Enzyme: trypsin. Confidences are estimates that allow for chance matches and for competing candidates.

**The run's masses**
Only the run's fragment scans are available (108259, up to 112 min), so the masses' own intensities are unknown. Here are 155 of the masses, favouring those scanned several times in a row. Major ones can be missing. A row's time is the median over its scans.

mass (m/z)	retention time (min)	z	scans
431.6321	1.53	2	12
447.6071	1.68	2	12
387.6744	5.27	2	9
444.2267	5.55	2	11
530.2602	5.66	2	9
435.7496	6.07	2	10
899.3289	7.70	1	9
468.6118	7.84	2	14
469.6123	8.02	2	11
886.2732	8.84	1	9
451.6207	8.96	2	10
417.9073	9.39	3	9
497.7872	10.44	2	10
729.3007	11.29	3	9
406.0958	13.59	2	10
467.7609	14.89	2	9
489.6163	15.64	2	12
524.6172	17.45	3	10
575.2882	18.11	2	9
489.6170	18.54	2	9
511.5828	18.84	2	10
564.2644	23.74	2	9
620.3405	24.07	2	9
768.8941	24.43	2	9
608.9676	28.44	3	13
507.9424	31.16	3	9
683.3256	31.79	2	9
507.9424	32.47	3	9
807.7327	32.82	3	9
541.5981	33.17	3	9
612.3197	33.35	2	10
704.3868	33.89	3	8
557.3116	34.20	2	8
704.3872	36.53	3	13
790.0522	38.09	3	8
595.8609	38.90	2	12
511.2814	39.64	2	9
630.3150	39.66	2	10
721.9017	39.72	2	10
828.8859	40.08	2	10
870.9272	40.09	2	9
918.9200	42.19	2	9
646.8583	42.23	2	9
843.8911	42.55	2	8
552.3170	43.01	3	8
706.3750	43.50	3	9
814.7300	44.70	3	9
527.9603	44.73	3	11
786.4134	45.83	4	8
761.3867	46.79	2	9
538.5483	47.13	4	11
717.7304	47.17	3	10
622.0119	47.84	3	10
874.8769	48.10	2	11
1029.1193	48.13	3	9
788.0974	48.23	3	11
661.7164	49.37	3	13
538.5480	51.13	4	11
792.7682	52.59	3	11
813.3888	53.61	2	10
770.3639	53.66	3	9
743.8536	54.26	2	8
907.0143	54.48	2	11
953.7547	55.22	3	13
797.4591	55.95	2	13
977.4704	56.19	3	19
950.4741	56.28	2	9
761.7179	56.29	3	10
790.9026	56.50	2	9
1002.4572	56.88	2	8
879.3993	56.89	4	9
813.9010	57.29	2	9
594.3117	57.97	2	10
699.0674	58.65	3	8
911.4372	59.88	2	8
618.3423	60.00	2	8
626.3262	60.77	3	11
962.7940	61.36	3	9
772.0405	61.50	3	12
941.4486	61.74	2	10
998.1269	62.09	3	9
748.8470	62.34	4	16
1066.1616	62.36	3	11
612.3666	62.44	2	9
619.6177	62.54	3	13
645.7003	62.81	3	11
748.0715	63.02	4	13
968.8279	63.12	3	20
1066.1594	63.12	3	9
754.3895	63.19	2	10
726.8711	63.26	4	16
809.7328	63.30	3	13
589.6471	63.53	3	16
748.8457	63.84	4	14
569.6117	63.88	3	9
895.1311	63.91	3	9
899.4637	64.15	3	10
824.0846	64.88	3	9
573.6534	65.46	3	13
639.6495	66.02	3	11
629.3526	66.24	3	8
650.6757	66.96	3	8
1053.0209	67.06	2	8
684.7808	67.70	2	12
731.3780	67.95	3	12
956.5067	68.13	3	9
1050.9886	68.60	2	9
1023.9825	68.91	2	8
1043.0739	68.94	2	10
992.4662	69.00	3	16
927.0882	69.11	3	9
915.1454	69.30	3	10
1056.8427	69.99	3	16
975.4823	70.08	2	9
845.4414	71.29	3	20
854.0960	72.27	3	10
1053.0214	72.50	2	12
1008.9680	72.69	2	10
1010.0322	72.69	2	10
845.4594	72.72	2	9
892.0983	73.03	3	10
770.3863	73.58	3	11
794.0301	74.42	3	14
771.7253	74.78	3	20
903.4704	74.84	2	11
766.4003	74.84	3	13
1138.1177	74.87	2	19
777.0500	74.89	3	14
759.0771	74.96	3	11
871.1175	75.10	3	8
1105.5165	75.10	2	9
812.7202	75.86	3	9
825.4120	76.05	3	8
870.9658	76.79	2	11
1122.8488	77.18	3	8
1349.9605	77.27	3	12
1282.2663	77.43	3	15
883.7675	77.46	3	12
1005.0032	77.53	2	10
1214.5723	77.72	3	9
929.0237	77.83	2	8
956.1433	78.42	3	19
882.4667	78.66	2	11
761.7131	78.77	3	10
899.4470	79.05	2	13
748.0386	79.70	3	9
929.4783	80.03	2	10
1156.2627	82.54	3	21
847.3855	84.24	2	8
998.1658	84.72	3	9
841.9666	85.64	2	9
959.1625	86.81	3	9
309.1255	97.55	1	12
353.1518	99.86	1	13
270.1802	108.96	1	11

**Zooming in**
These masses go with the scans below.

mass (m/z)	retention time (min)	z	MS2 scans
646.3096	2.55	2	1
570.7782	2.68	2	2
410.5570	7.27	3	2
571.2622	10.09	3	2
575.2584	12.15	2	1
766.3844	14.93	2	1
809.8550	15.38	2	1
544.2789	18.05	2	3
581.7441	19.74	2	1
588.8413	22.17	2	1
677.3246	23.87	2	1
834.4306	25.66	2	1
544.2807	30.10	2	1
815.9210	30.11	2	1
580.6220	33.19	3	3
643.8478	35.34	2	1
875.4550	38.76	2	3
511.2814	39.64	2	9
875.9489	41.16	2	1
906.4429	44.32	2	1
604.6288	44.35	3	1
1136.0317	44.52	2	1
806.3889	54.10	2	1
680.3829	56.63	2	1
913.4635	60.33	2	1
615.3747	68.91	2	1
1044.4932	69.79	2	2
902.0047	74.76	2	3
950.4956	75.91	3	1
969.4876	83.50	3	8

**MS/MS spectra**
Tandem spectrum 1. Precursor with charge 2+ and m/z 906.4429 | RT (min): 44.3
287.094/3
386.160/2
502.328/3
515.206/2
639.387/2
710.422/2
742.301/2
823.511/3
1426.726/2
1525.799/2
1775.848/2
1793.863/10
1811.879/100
Best match: GNDVETSGNDLAHTILR (prob. 0.90)
Fragment ions:
| m/z | ion |
|---|---|
| 287.094 | b3+ |
| 386.160 | b4+ |
| 502.328 | y4+ |
| 515.206 | b5+ |
| 639.387 | y5+ |
| 710.422 | y6+ |
| 742.301 | b8-H2O+ |
| 823.511 | y7+ |
| 1426.726 | y13+ |
| 1525.799 | y14+ |
| 1811.879 | parent+ |

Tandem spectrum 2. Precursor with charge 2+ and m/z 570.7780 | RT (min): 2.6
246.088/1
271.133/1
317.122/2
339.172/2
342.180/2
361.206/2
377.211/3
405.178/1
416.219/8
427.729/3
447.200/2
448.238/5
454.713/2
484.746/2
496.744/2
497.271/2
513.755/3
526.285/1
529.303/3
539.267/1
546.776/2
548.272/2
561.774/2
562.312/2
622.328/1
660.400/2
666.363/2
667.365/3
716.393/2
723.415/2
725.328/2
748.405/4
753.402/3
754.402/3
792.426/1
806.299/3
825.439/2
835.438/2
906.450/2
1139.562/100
Best match: GGMAASHLGPSR (prob. 0.99)
Fragment ions:
| m/z | ion |
|---|---|
| 246.088 | b3+ |
| 317.122 | b4+ |
| 342.180 | y3-NH3+ |
| 416.219 | y4+ |
| 448.238 | y9++ |
| 513.755 | y10++ |
| 529.303 | y5+ |
| 561.774 | parent-H2O++ |
| 666.363 | y6+ |
| 725.328 | b8+ |
| 753.402 | y7+ |

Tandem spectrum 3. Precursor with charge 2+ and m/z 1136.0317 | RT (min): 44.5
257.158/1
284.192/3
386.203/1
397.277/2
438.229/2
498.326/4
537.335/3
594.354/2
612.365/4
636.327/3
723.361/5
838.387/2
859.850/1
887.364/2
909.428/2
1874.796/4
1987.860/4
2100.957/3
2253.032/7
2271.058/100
Best match: GIILTGGPNSC(+57.02)YEADSPTYQK (prob. 0.99)
Fragment ions:
| m/z | ion |
|---|---|
| 257.158 | y2-H2O+ |
| 284.192 | b3+ |
| 397.277 | b4+ |
| 438.229 | y3+ |
| 498.326 | b5+ |
| 537.335 | b6-H2O+ |
| 594.354 | b7-H2O+ |
| 612.365 | b7+ |
| 636.327 | y5+ |
| 723.361 | y6+ |
| 838.387 | y7+ |
| 887.364 | y16++ |
| 909.428 | y8+ |
| 1874.796 | y17+ |
| 1987.860 | y18+ |
| 2100.957 | y19+ |

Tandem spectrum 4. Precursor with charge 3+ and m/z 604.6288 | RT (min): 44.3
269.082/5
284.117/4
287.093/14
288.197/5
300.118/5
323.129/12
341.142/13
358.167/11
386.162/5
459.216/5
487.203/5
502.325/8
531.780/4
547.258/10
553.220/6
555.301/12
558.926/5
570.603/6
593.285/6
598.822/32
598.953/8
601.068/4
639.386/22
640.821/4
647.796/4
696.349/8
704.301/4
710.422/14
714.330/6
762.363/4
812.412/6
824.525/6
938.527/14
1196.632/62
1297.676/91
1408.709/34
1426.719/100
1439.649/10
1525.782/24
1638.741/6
The same neutral mass as scan 1, in a different charge state and at about the same time. The peaks in common include that scan's b3+, b4+, y4+, y5+, y6+, y13+ and y14+.
Best match: GNDVETSGNDLAHTILR (prob. 0.99)
Fragment ions:
| m/z | ion |
|---|---|
| 269.082 | b3-H2O+ |
| 287.093 | b3+ |
| 288.197 | y2+ |
| 358.167 | a4+ |
| 386.162 | b4+ |
| 502.325 | y4+ |
| 555.301 | y10++ |
| 598.822 | y11++ |
| 598.953 | parent-NH3+++ |
| 639.386 | y5+ |
| 640.821 | y12-NH3++ |
| 710.422 | y6+ |
| 938.527 | y8+ |
| 1196.632 | y11+ |
| 1297.676 | y12+ |
| 1408.709 | y13-H2O+ |
| 1426.719 | y13+ |
| 1525.782 | y14+ |

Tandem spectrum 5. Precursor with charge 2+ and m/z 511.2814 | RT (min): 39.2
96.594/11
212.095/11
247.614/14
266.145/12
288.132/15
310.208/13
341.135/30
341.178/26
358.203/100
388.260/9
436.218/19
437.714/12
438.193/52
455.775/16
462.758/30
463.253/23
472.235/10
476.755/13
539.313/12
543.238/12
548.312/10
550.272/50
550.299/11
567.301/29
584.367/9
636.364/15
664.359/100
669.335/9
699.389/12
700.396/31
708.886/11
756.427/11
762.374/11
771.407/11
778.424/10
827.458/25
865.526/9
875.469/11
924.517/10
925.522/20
Best match: PPAGDILPNK (prob. 0.99)
Fragment ions:
| m/z | ion |
|---|---|
| 266.145 | b3+ |
| 341.178 | y3-NH3+ |
| 358.203 | y3+ |
| 438.193 | b5+ |
| 462.758 | y9++ |
| 584.367 | y5+ |
| 636.364 | a7+ |
| 664.359 | b7+ |
| 699.389 | y6+ |
| 756.427 | y7+ |
| 827.458 | y8+ |
| 875.469 | b9+ |
| 924.517 | y9+ |

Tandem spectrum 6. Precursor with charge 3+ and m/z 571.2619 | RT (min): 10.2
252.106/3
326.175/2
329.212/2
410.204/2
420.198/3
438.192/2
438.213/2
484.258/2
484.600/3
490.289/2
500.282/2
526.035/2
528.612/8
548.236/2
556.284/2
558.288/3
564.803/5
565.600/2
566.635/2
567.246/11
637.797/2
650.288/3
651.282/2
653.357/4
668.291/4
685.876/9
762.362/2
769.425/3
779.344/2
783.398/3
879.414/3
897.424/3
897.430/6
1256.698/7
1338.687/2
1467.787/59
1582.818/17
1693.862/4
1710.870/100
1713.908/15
Best match: HNSVETFDEYNTKK (prob. 0.99)
Fragment ions:
| m/z | ion |
|---|---|
| 252.106 | b2+ |
| 420.198 | b4-H2O+ |
| 438.213 | b4+ |
| 490.289 | y4+ |
| 565.600 | parent-NH3+++ |
| 567.246 | b5+ |
| 637.797 | y10++ |
| 650.288 | b6-H2O+ |
| 651.282 | b6-NH3+ |
| 653.357 | y5+ |
| 668.291 | b6+ |
| 779.344 | y13-NH3++ |
| 879.414 | y7-H2O+ |
| 897.430 | y7+ |

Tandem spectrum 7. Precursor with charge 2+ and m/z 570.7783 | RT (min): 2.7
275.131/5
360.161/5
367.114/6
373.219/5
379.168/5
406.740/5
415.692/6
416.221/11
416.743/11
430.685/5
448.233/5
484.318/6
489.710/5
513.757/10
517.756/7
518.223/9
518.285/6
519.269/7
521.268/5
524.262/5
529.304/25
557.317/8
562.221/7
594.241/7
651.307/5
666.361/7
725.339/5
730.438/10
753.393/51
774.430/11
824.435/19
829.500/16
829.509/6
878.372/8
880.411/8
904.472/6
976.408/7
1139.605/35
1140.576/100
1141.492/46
The same precursor as scan 2 and at about the same time. The peaks in common include scan 2's b8+, y4+, y5+, y6+, y7+, y9++ and y10++.
Best match: GGMAASHLGPSR (prob. 0.99)
Fragment ions:
| m/z | ion |
|---|---|
| 416.221 | y4+ |
| 448.233 | y9++ |
| 513.757 | y10++ |
| 529.304 | y5+ |
| 594.241 | b7-H2O+ |
| 666.361 | y6+ |
| 725.339 | b8+ |
| 753.393 | y7+ |
| 824.435 | y8+ |

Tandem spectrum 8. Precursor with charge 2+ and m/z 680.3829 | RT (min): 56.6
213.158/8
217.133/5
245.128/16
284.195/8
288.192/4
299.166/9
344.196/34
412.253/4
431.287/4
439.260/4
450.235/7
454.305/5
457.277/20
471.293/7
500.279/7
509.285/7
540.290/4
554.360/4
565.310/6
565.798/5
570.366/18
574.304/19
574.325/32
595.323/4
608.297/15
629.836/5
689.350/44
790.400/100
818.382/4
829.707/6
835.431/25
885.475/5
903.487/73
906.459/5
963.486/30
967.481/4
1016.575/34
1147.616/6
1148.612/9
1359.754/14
Best match: LVMLLTDSQAIR (prob. 0.99)
Fragment ions:
| m/z | ion |
|---|---|
| 213.158 | b2+ |
| 245.128 | int ML |
| 344.196 | b3+ |
| 457.277 | b4+ |
| 500.279 | y9-NH3++ |
| 565.310 | y10-H2O++ |
| 565.798 | y10-NH3++ |
| 570.366 | b5+ |
| 574.304 | y10++ |
| 574.325 | y5+ |
| 689.350 | y6+ |
| 790.400 | y7+ |
| 885.475 | y8-H2O+ |
| 903.487 | y8+ |
| 1016.575 | y9+ |
| 1147.616 | y10+ |
| 1359.754 | parent+ |

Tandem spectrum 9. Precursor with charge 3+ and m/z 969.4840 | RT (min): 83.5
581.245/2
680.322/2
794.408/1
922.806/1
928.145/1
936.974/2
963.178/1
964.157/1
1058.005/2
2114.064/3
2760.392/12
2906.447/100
Best match: not identified

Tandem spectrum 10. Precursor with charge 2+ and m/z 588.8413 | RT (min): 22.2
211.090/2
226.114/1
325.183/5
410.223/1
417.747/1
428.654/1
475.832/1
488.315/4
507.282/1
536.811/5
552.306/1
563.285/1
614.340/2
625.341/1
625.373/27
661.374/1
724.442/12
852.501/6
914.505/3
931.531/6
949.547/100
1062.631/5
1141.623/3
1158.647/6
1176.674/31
Best match: NLPQVHTIVR (prob. 0.99)
Fragment ions:
| m/z | ion |
|---|---|
| 325.183 | b3+ |
| 417.747 | y7-H2O++ |
| 488.315 | y4+ |
| 552.306 | b5+ |
| 563.285 | int PQVHT |
| 625.373 | y5+ |
| 724.442 | y6+ |
| 852.501 | y7+ |
| 931.531 | y8-H2O+ |
| 949.547 | y8+ |
| 1062.631 | y9+ |
| 1176.674 | parent+ |

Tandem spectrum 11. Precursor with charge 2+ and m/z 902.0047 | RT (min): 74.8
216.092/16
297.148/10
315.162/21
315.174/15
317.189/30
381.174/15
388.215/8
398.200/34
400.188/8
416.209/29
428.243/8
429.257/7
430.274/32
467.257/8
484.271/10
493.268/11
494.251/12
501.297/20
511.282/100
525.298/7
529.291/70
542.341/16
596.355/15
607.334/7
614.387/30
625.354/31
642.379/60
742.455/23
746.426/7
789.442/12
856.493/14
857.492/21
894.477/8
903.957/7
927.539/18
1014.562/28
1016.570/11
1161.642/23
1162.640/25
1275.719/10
Best match: TNVTLIFSANQALLAAR (prob. 0.99)
Fragment ions:
| m/z | ion |
|---|---|
| 216.092 | b2+ |
| 297.148 | b3-H2O+ |
| 315.162 | b3+ |
| 317.189 | y3+ |
| 388.215 | a4+ |
| 398.200 | b4-H2O+ |
| 416.209 | b4+ |
| 430.274 | y4+ |
| 501.297 | a5+ |
| 511.282 | b5-H2O+ |
| 529.291 | b5+ |
| 614.387 | y6+ |
| 625.354 | b6-NH3+ |
| 642.379 | b6+ |
| 742.455 | y7+ |
| 789.442 | b7+ |
| 856.493 | y8+ |
| 927.539 | y9+ |
| 1014.562 | y10+ |
| 1161.642 | y11+ |
| 1162.640 | y11+ isotope |

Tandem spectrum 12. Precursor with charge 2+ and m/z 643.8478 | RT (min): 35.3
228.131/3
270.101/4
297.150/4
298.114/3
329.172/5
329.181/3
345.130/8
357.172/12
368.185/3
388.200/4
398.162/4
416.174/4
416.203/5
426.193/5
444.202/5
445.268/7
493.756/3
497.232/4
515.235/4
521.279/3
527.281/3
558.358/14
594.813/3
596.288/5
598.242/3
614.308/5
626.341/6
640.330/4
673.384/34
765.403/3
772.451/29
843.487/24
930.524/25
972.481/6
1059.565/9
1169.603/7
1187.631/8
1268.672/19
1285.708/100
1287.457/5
Best match: VGAESAVDINLAK (prob. 0.99)
Fragment ions:
| m/z | ion |
|---|---|
| 228.131 | b3+ |
| 329.181 | a4+ |
| 357.172 | b4+ |
| 426.193 | b5-H2O+ |
| 444.202 | b5+ |
| 445.268 | y4+ |
| 497.232 | b6-H2O+ |
| 515.235 | b6+ |
| 521.279 | y10-H2O++ |
| 558.358 | y5+ |
| 614.308 | b7+ |
| 673.384 | y6+ |
| 772.451 | y7+ |
| 843.487 | y8+ |
| 930.524 | y9+ |
| 1059.565 | y10+ |
| 1169.603 | y12-H2O+ |
| 1187.631 | y12+ |

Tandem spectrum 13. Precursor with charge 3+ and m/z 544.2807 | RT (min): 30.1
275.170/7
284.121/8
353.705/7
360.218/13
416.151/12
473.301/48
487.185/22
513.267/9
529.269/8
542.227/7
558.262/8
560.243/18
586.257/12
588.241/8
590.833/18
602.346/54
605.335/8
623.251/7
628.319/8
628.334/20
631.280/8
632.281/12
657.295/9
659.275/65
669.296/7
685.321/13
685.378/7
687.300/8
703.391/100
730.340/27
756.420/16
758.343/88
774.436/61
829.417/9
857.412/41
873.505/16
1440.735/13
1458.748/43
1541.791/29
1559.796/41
Best match: ATYDHAVVATEINVK (prob. 0.99)
Fragment ions:
| m/z | ion |
|---|---|
| 360.218 | y3+ |
| 416.151 | int YDH |
| 473.301 | y4+ |
| 560.243 | a5+ |
| 588.241 | b5+ |
| 590.833 | y11++ |
| 602.346 | y5+ |
| 631.280 | a6+ |
| 659.275 | b6+ |
| 685.378 | y6-H2O+ |
| 703.391 | y6+ |
| 756.420 | y7-H2O+ |
| 758.343 | b7+ |
| 774.436 | y7+ |
| 829.417 | a8+ |
| 857.412 | b8+ |
| 873.505 | y8+ |
| 1440.735 | y13-H2O+ |
| 1458.748 | y13+ |
| 1541.791 | y14-H2O+ |
| 1559.796 | y14+ |

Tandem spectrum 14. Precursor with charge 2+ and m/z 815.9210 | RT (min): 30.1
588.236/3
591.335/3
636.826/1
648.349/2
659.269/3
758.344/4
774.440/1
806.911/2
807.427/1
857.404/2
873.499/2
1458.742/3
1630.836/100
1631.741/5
The same neutral mass as scan 13, at another charge and at about the same time. The peaks in common include that scan's b5+, b6+, b7+, b8+, y7+, y8+ and y13+.
Best match: ATYDHAVVATEINVK (prob. 0.90)
Fragment ions:
| m/z | ion |
|---|---|
| 588.236 | b5+ |
| 648.349 | y12++ |
| 659.269 | b6+ |
| 758.344 | b7+ |
| 774.440 | y7+ |
| 806.911 | parent-H2O++ |
| 807.427 | parent-NH3++ |
| 857.404 | b8+ |
| 873.499 | y8+ |
| 1458.742 | y13+ |
| 1630.836 | parent+ |

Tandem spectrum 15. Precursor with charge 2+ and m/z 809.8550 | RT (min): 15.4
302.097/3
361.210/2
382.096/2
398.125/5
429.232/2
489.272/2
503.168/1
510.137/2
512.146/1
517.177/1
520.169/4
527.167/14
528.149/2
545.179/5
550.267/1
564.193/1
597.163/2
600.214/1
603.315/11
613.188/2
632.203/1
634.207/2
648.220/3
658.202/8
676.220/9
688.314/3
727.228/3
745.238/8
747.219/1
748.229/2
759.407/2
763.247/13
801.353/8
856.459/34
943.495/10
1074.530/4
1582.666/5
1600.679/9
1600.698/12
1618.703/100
Best match: ENGDEMSPGVNQSVR (prob. 0.99)
Fragment ions:
| m/z | ion |
|---|---|
| 302.097 | int GDE |
| 398.125 | b4-H2O+ |
| 489.272 | y4+ |
| 527.167 | b5-H2O+ |
| 528.149 | b5-NH3+ |
| 545.179 | b5+ |
| 603.315 | y5+ |
| 658.202 | b6-H2O+ |
| 676.220 | b6+ |
| 688.314 | y13++ |
| 745.238 | b7-H2O+ |
| 759.407 | y7+ |
| 763.247 | b7+ |
| 801.353 | parent-NH3++ |
| 856.459 | y8+ |
| 943.495 | y9+ |
| 1074.530 | y10+ |
| 1618.703 | parent+ |

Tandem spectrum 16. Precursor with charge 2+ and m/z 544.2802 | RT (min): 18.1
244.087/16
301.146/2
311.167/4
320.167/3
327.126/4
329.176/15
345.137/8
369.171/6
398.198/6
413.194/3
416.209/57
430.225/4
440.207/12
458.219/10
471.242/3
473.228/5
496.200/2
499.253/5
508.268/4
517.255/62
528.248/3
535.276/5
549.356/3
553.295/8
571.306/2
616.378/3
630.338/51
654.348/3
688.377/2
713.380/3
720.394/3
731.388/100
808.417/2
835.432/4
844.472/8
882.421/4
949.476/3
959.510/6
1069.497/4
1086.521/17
Best match: AGDITITPDGK (prob. 0.99)
Fragment ions:
| m/z | ion |
|---|---|
| 244.087 | b3+ |
| 301.146 | y3-H2O+ |
| 398.198 | y4-H2O+ |
| 416.209 | y4+ |
| 430.225 | a5+ |
| 440.207 | b5-H2O+ |
| 458.219 | b5+ |
| 471.242 | y9-H2O++ |
| 499.253 | y5-H2O+ |
| 517.255 | y5+ |
| 535.276 | parent-H2O++ |
| 553.295 | b6-H2O+ |
| 571.306 | b6+ |
| 630.338 | y6+ |
| 654.348 | b7-H2O+ |
| 713.380 | y7-H2O+ |
| 731.388 | y7+ |
| 844.472 | y8+ |
| 959.510 | y9+ |

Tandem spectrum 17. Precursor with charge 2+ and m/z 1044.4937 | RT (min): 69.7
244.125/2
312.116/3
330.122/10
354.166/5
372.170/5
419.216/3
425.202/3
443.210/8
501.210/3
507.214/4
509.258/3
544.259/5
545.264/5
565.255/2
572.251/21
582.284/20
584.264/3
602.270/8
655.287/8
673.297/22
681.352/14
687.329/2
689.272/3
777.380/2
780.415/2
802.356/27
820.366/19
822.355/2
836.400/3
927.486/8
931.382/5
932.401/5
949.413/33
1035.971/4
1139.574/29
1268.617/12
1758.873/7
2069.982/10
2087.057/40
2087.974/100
Best match: AEELETFEPDFVVYNASK (prob. 0.99)
Fragment ions:
| m/z | ion |
|---|---|
| 312.116 | b3-H2O+ |
| 330.122 | b3+ |
| 419.216 | y4+ |
| 425.202 | b4-H2O+ |
| 443.210 | b4+ |
| 544.259 | a5+ |
| 565.255 | y5-NH3+ |
| 572.251 | b5+ |
| 582.284 | y5+ |
| 655.287 | b6-H2O+ |
| 673.297 | b6+ |
| 681.352 | y6+ |
| 780.415 | y7+ |
| 802.356 | b7-H2O+ |
| 820.366 | b7+ |
| 927.486 | y8+ |
| 949.413 | b8+ |
| 1035.971 | parent-NH3++ |
| 1139.574 | y10+ |
| 1268.617 | y11+ |
| 2087.974 | parent+ |

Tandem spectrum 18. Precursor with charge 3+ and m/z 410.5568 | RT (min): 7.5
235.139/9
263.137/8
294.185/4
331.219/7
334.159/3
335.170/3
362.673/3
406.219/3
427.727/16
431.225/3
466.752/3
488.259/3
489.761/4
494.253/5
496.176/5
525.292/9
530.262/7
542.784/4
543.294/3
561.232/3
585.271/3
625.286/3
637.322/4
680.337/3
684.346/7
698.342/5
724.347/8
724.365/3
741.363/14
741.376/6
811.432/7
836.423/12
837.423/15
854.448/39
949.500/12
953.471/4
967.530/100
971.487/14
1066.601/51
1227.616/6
Best match: YVIIGHSERR (prob. 0.50) / YVILGHSERR (prob. 0.50)
Mass alone cannot separate the I and L versions.
Fragment ions (top candidate):
| m/z | ion |
|---|---|
| 235.139 | a2+ |
| 263.137 | b2+ |
| 331.219 | y2+ |
| 334.159 | y5-NH3++ |
| 362.673 | y6-NH3++ |
| 427.727 | y7++ |
| 525.292 | y9-NH3++ |
| 530.262 | y4-NH3+ |
| 684.346 | y5+ |
| 724.347 | y6-NH3+ |
| 741.376 | y6+ |
| 837.423 | y7-NH3+ |
| 854.448 | y7+ |
| 967.530 | y8+ |
| 1066.601 | y9+ |

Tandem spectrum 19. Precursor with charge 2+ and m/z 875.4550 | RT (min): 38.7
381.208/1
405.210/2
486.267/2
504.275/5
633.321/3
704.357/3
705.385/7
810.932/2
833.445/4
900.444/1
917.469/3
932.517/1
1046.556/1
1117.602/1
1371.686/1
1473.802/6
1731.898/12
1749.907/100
Best match: EFKVEANVGAPQVAYK (prob. 0.99)
Fragment ions:
| m/z | ion |
|---|---|
| 381.208 | y3+ |
| 405.210 | b3+ |
| 486.267 | b4-H2O+ |
| 504.275 | b4+ |
| 633.321 | b5+ |
| 704.357 | b6+ |
| 705.385 | y6+ |
| 810.932 | y15++ |
| 833.445 | y8+ |
| 900.444 | b8-NH3+ |
| 917.469 | b8+ |
| 932.517 | y9+ |
| 1046.556 | y10+ |
| 1117.602 | y11+ |
| 1473.802 | y14+ |
| 1749.907 | parent+ |

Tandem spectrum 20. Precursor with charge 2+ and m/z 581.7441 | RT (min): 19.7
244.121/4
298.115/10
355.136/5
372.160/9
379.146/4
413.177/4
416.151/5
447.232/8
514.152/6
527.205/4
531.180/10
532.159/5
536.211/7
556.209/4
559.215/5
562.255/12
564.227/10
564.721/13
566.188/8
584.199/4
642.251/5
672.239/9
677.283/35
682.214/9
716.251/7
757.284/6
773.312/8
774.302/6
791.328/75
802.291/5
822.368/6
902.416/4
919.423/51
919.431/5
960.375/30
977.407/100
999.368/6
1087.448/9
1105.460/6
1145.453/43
Best match: GQWNDDWNK (prob. 0.99)
Fragment ions:
| m/z | ion |
|---|---|
| 355.136 | b3-NH3+ |
| 372.160 | b3+ |
| 416.151 | int WND |
| 447.232 | y3+ |
| 531.180 | int WNDD |
| 562.255 | y4+ |
| 584.199 | b5-NH3+ |
| 677.283 | y5+ |
| 716.251 | b6+ |
| 773.312 | y6-H2O+ |
| 774.302 | y6-NH3+ |
| 791.328 | y6+ |
| 960.375 | y7-NH3+ |
| 977.407 | y7+ |
| 999.368 | b8-NH3+ |
| 1087.448 | y8-H2O+ |
| 1105.460 | y8+ |

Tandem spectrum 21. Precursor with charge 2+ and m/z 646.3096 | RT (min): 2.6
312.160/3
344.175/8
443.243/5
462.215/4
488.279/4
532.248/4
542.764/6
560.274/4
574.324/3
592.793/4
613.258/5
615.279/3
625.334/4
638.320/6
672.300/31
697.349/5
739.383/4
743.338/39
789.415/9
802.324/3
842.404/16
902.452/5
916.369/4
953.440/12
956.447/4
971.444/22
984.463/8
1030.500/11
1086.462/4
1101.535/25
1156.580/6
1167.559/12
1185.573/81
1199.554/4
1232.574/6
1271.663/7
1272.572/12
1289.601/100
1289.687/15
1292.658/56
Best match: GMAGAYNHNVQK at M+2 (prob. 0.90)
Fragment ions:
| m/z | ion |
|---|---|
| 488.279 | y4+ |
| 625.334 | y5+ |
| 739.383 | y6+ |
| 802.324 | b8+ |
| 916.369 | b9+ |
| 956.447 | y8-NH3+ |
| 1030.500 | y9+ |
| 1101.535 | y10+ |
| 1232.574 | y11+ |
| 1289.601 | parent+ |

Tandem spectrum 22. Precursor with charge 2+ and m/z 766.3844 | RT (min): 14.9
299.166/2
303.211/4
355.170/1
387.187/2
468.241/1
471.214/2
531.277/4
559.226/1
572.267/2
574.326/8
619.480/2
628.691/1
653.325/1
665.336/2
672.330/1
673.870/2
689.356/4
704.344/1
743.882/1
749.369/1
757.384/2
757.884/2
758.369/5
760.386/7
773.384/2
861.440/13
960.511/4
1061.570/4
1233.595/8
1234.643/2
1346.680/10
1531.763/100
Best match: GQLGDTVTADGVDKR (prob. 0.99)
Fragment ions:
| m/z | ion |
|---|---|
| 299.166 | b3+ |
| 303.211 | y2+ |
| 387.187 | int LGDT |
| 471.214 | b5+ |
| 531.277 | y10++ |
| 572.267 | b6+ |
| 574.326 | y5+ |
| 653.325 | b7-H2O+ |
| 665.336 | y13-NH3++ |
| 672.330 | y6-NH3+ |
| 689.356 | y6+ |
| 757.384 | parent-H2O++ |
| 757.884 | parent-NH3++ |
| 760.386 | y7+ |
| 861.440 | y8+ |
| 960.511 | y9+ |
| 1061.570 | y10+ |
| 1233.595 | y12+ |
| 1346.680 | y13+ |
| 1531.763 | parent+ |

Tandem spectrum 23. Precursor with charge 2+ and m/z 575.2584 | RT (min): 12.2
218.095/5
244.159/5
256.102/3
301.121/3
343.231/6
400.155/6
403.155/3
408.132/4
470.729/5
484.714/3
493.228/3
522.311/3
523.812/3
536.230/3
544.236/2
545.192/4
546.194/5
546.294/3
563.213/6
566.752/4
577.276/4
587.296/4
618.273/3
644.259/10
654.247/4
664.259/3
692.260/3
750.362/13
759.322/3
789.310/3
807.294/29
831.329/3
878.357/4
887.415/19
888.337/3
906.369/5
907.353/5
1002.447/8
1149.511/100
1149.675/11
Best match: FDHYEDVPK (prob. 0.99)
Fragment ions:
| m/z | ion |
|---|---|
| 244.159 | y2+ |
| 343.231 | y3+ |
| 400.155 | b3+ |
| 545.192 | int DHYE |
| 563.213 | b4+ |
| 566.752 | parent-NH3++ |
| 587.296 | y5+ |
| 692.260 | b5+ |
| 750.362 | y6+ |
| 807.294 | b6+ |
| 878.357 | a7+ |
| 887.415 | y7+ |
| 888.337 | b7-H2O+ |
| 906.369 | b7+ |
| 1002.447 | y8+ |
| 1149.511 | parent+ |

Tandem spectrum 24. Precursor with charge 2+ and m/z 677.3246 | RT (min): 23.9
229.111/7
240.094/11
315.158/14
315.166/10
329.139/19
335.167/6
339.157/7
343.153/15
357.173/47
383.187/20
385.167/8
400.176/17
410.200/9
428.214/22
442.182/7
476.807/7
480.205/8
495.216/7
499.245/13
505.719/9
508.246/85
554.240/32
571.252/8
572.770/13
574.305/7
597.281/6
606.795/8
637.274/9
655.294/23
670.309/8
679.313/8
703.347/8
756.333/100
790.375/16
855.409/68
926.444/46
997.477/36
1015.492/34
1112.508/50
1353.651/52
Best match: AAVDAAVTTYEDK (prob. 0.99)
Fragment ions:
| m/z | ion |
|---|---|
| 357.173 | b4+ |
| 410.200 | b5-H2O+ |
| 428.214 | b5+ |
| 499.245 | b6+ |
| 554.240 | y4+ |
| 597.281 | y11-H2O++ |
| 637.274 | y5-H2O+ |
| 655.294 | y5+ |
| 756.333 | y6+ |
| 855.409 | y7+ |
| 926.444 | y8+ |
| 997.477 | y9+ |
| 1112.508 | y10+ |
| 1353.651 | parent+ |

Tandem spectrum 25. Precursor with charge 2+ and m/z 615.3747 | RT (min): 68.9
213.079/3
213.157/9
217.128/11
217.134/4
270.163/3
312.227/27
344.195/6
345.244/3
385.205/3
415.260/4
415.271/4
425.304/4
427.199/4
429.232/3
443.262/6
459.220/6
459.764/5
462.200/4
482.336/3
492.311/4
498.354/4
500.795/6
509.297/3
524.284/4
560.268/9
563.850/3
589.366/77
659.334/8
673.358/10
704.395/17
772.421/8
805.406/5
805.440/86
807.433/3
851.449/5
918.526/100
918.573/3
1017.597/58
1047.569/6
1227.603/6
Best match: VLVITDPFVVK (prob. 0.99)
Fragment ions:
| m/z | ion |
|---|---|
| 213.157 | b2+ |
| 312.227 | b3+ |
| 344.195 | y6-NH3++ |
| 345.244 | y3+ |
| 425.304 | b4+ |
| 429.232 | int VITD |
| 443.262 | int PFVV |
| 459.220 | int DPFV |
| 459.764 | y8++ |
| 492.311 | y4+ |
| 500.795 | y9-NH3++ |
| 509.297 | y9++ |
| 589.366 | y5+ |
| 704.395 | y6+ |
| 805.440 | y7+ |
| 918.526 | y8+ |
| 1017.597 | y9+ |

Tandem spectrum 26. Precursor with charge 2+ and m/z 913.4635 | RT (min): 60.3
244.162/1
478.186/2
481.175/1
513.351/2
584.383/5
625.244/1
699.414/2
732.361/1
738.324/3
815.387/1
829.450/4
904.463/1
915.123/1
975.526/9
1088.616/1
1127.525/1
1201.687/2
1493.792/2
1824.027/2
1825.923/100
Best match: GSSTYELIFEDARIPK (prob. 0.99)
Fragment ions:
| m/z | ion |
|---|---|
| 244.162 | y2+ |
| 478.186 | b5-H2O+ |
| 513.351 | y4+ |
| 584.383 | y5+ |
| 625.244 | b6+ |
| 699.414 | y6+ |
| 738.324 | b7+ |
| 904.463 | parent-H2O++ |
| 975.526 | y8+ |
| 1088.616 | y9+ |
| 1127.525 | b10+ |
| 1201.687 | y10+ |
| 1493.792 | y12+ |
| 1825.923 | parent+ |

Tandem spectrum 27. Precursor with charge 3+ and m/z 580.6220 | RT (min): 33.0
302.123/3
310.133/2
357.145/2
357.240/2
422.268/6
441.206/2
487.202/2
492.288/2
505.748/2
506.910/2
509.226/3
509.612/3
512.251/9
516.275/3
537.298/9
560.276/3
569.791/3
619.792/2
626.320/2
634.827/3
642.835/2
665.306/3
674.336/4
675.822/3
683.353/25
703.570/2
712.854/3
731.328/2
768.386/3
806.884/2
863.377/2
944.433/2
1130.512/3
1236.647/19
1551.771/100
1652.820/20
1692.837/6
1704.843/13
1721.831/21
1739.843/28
Best match: STWEVIRDSEDFKK (prob. 0.90)
Fragment ions:
| m/z | ion |
|---|---|
| 422.268 | y3+ |
| 537.298 | y4+ |
| 674.336 | y11-H2O++ |
| 683.353 | y11++ |
| 1236.647 | y10+ |
| 1551.771 | y12+ |
| 1652.820 | y13+ |
| 1739.843 | parent+ |

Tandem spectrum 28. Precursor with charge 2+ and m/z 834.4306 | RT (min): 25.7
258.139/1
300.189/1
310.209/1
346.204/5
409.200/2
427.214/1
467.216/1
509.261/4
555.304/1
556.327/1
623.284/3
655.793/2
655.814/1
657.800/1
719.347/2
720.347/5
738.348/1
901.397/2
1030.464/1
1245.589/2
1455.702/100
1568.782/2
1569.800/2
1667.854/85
Best match: VIPISEKYNDYAQK (prob. 0.99)
Fragment ions:
| m/z | ion |
|---|---|
| 258.139 | y2-NH3+ |
| 310.209 | b3+ |
| 346.204 | y3+ |
| 427.214 | int PISE |
| 509.261 | y4+ |
| 623.284 | y10++ |
| 719.347 | y12-H2O++ |
| 901.397 | y7+ |
| 1455.702 | y12+ |
| 1568.782 | y13+ |
| 1667.854 | parent+ |

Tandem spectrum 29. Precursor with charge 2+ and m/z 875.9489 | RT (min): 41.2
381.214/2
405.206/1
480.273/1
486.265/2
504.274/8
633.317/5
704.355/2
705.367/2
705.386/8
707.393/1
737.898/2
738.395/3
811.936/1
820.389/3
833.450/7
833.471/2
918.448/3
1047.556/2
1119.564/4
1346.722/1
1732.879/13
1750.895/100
Against scan 19, this peptide measures about 0.99 Da heavier. The peaks in common include that scan's b3+, b4+, b5+, b6+, y3+, y6+ and y8+. Moved by the same mass: that scan's b8+ to 918.448, y10+ to 1047.556.
Best match: EFKVEAN(+0.98)VGAPQVAYK (prob. 0.95)
Fragment ions:
| m/z | ion |
|---|---|
| 381.214 | y3+ |
| 405.206 | b3+ |
| 480.273 | y4+ |
| 486.265 | b4-H2O+ |
| 504.274 | b4+ |
| 633.317 | b5+ |
| 704.355 | b6+ |
| 705.386 | y6+ |
| 737.898 | y14++ |
| 833.450 | y8+ |
| 918.448 | b8+ |
| 1047.556 | y10+ |
| 1750.895 | parent+ |

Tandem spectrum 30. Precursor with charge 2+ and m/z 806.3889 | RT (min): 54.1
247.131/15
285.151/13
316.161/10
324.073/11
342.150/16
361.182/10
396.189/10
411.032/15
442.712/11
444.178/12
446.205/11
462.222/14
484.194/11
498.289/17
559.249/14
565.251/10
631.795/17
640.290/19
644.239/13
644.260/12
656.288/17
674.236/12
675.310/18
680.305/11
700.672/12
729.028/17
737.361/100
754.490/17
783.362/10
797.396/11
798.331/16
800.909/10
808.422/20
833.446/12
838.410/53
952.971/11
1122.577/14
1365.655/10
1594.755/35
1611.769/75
Best match: VFNENGITPFAMGSK (prob. 0.90)
Fragment ions:
| m/z | ion |
|---|---|
| 361.182 | b3+ |
| 644.260 | b6-NH3+ |
| 737.361 | y7+ |
| 797.396 | parent-H2O++ |
| 838.410 | y8+ |
| 1122.577 | y11+ |
| 1365.655 | y13+ |
| 1611.769 | parent+ |

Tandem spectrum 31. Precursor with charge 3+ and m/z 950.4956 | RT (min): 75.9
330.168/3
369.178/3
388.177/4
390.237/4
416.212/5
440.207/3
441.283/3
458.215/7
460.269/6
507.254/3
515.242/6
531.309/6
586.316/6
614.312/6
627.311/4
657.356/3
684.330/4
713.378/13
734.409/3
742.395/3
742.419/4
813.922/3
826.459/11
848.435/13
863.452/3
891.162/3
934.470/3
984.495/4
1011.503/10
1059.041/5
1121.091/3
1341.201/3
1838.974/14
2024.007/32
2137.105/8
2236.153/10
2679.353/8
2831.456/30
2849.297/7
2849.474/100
Best match: VATDAGVVLGVSGKDINELYDTTAAIEK (prob. 0.99)
Fragment ions:
| m/z | ion |
|---|---|
| 369.178 | b4-H2O+ |
| 416.212 | y8-NH3++ |
| 440.207 | b5-H2O+ |
| 458.215 | b5+ |
| 460.269 | y4+ |
| 515.242 | b6+ |
| 531.309 | y5+ |
| 586.316 | a7+ |
| 614.312 | b7+ |
| 627.311 | y11++ |
| 684.330 | y12++ |
| 713.378 | b8+ |
| 826.459 | b9+ |
| 848.435 | y8+ |
| 863.452 | b18++ |
| 934.470 | y17++ |
| 1011.503 | y9+ |
| 1059.041 | b21++ |
| 1838.974 | b19+ |
| 2024.007 | y19+ |
| 2137.105 | y20+ |
| 2236.153 | y21+ |
| 2679.353 | y26+ |
| 2849.474 | parent+ |

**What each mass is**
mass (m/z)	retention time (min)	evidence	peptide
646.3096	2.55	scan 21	GMAGAYNHNVQK at M+2
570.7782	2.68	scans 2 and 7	GGMAASHLGPSR
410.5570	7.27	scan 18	YVIIGHSERR (I or L uncertain)
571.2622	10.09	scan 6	HNSVETFDEYNTKK
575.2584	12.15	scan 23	FDHYEDVPK
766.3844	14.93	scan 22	GQLGDTVTADGVDKR
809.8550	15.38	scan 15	ENGDEMSPGVNQSVR
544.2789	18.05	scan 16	AGDITITPDGK
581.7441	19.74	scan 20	GQWNDDWNK
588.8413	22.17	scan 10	NLPQVHTIVR
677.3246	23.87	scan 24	AAVDAAVTTYEDK
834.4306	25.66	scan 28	VIPISEKYNDYAQK
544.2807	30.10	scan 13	ATYDHAVVATEINVK
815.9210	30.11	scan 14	ATYDHAVVATEINVK
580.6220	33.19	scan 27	STWEVIRDSEDFKK
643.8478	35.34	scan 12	VGAESAVDINLAK
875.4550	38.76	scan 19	EFKVEANVGAPQVAYK
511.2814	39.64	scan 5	PPAGDILPNK
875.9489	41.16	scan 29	EFKVEAN(+0.98)VGAPQVAYK
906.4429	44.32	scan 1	GNDVETSGNDLAHTILR
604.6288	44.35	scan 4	GNDVETSGNDLAHTILR
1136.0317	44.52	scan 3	GIILTGGPNSC(+57.02)YEADSPTYQK
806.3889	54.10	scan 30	VFNENGITPFAMGSK
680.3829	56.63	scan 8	LVMLLTDSQAIR
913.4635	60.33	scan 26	GSSTYELIFEDARIPK
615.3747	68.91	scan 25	VLVITDPFVVK
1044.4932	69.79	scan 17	AEELETFEPDFVVYNASK
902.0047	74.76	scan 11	TNVTLIFSANQALLAAR
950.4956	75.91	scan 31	VATDAGVVLGVSGKDINELYDTTAAIEK
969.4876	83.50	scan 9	unlabelled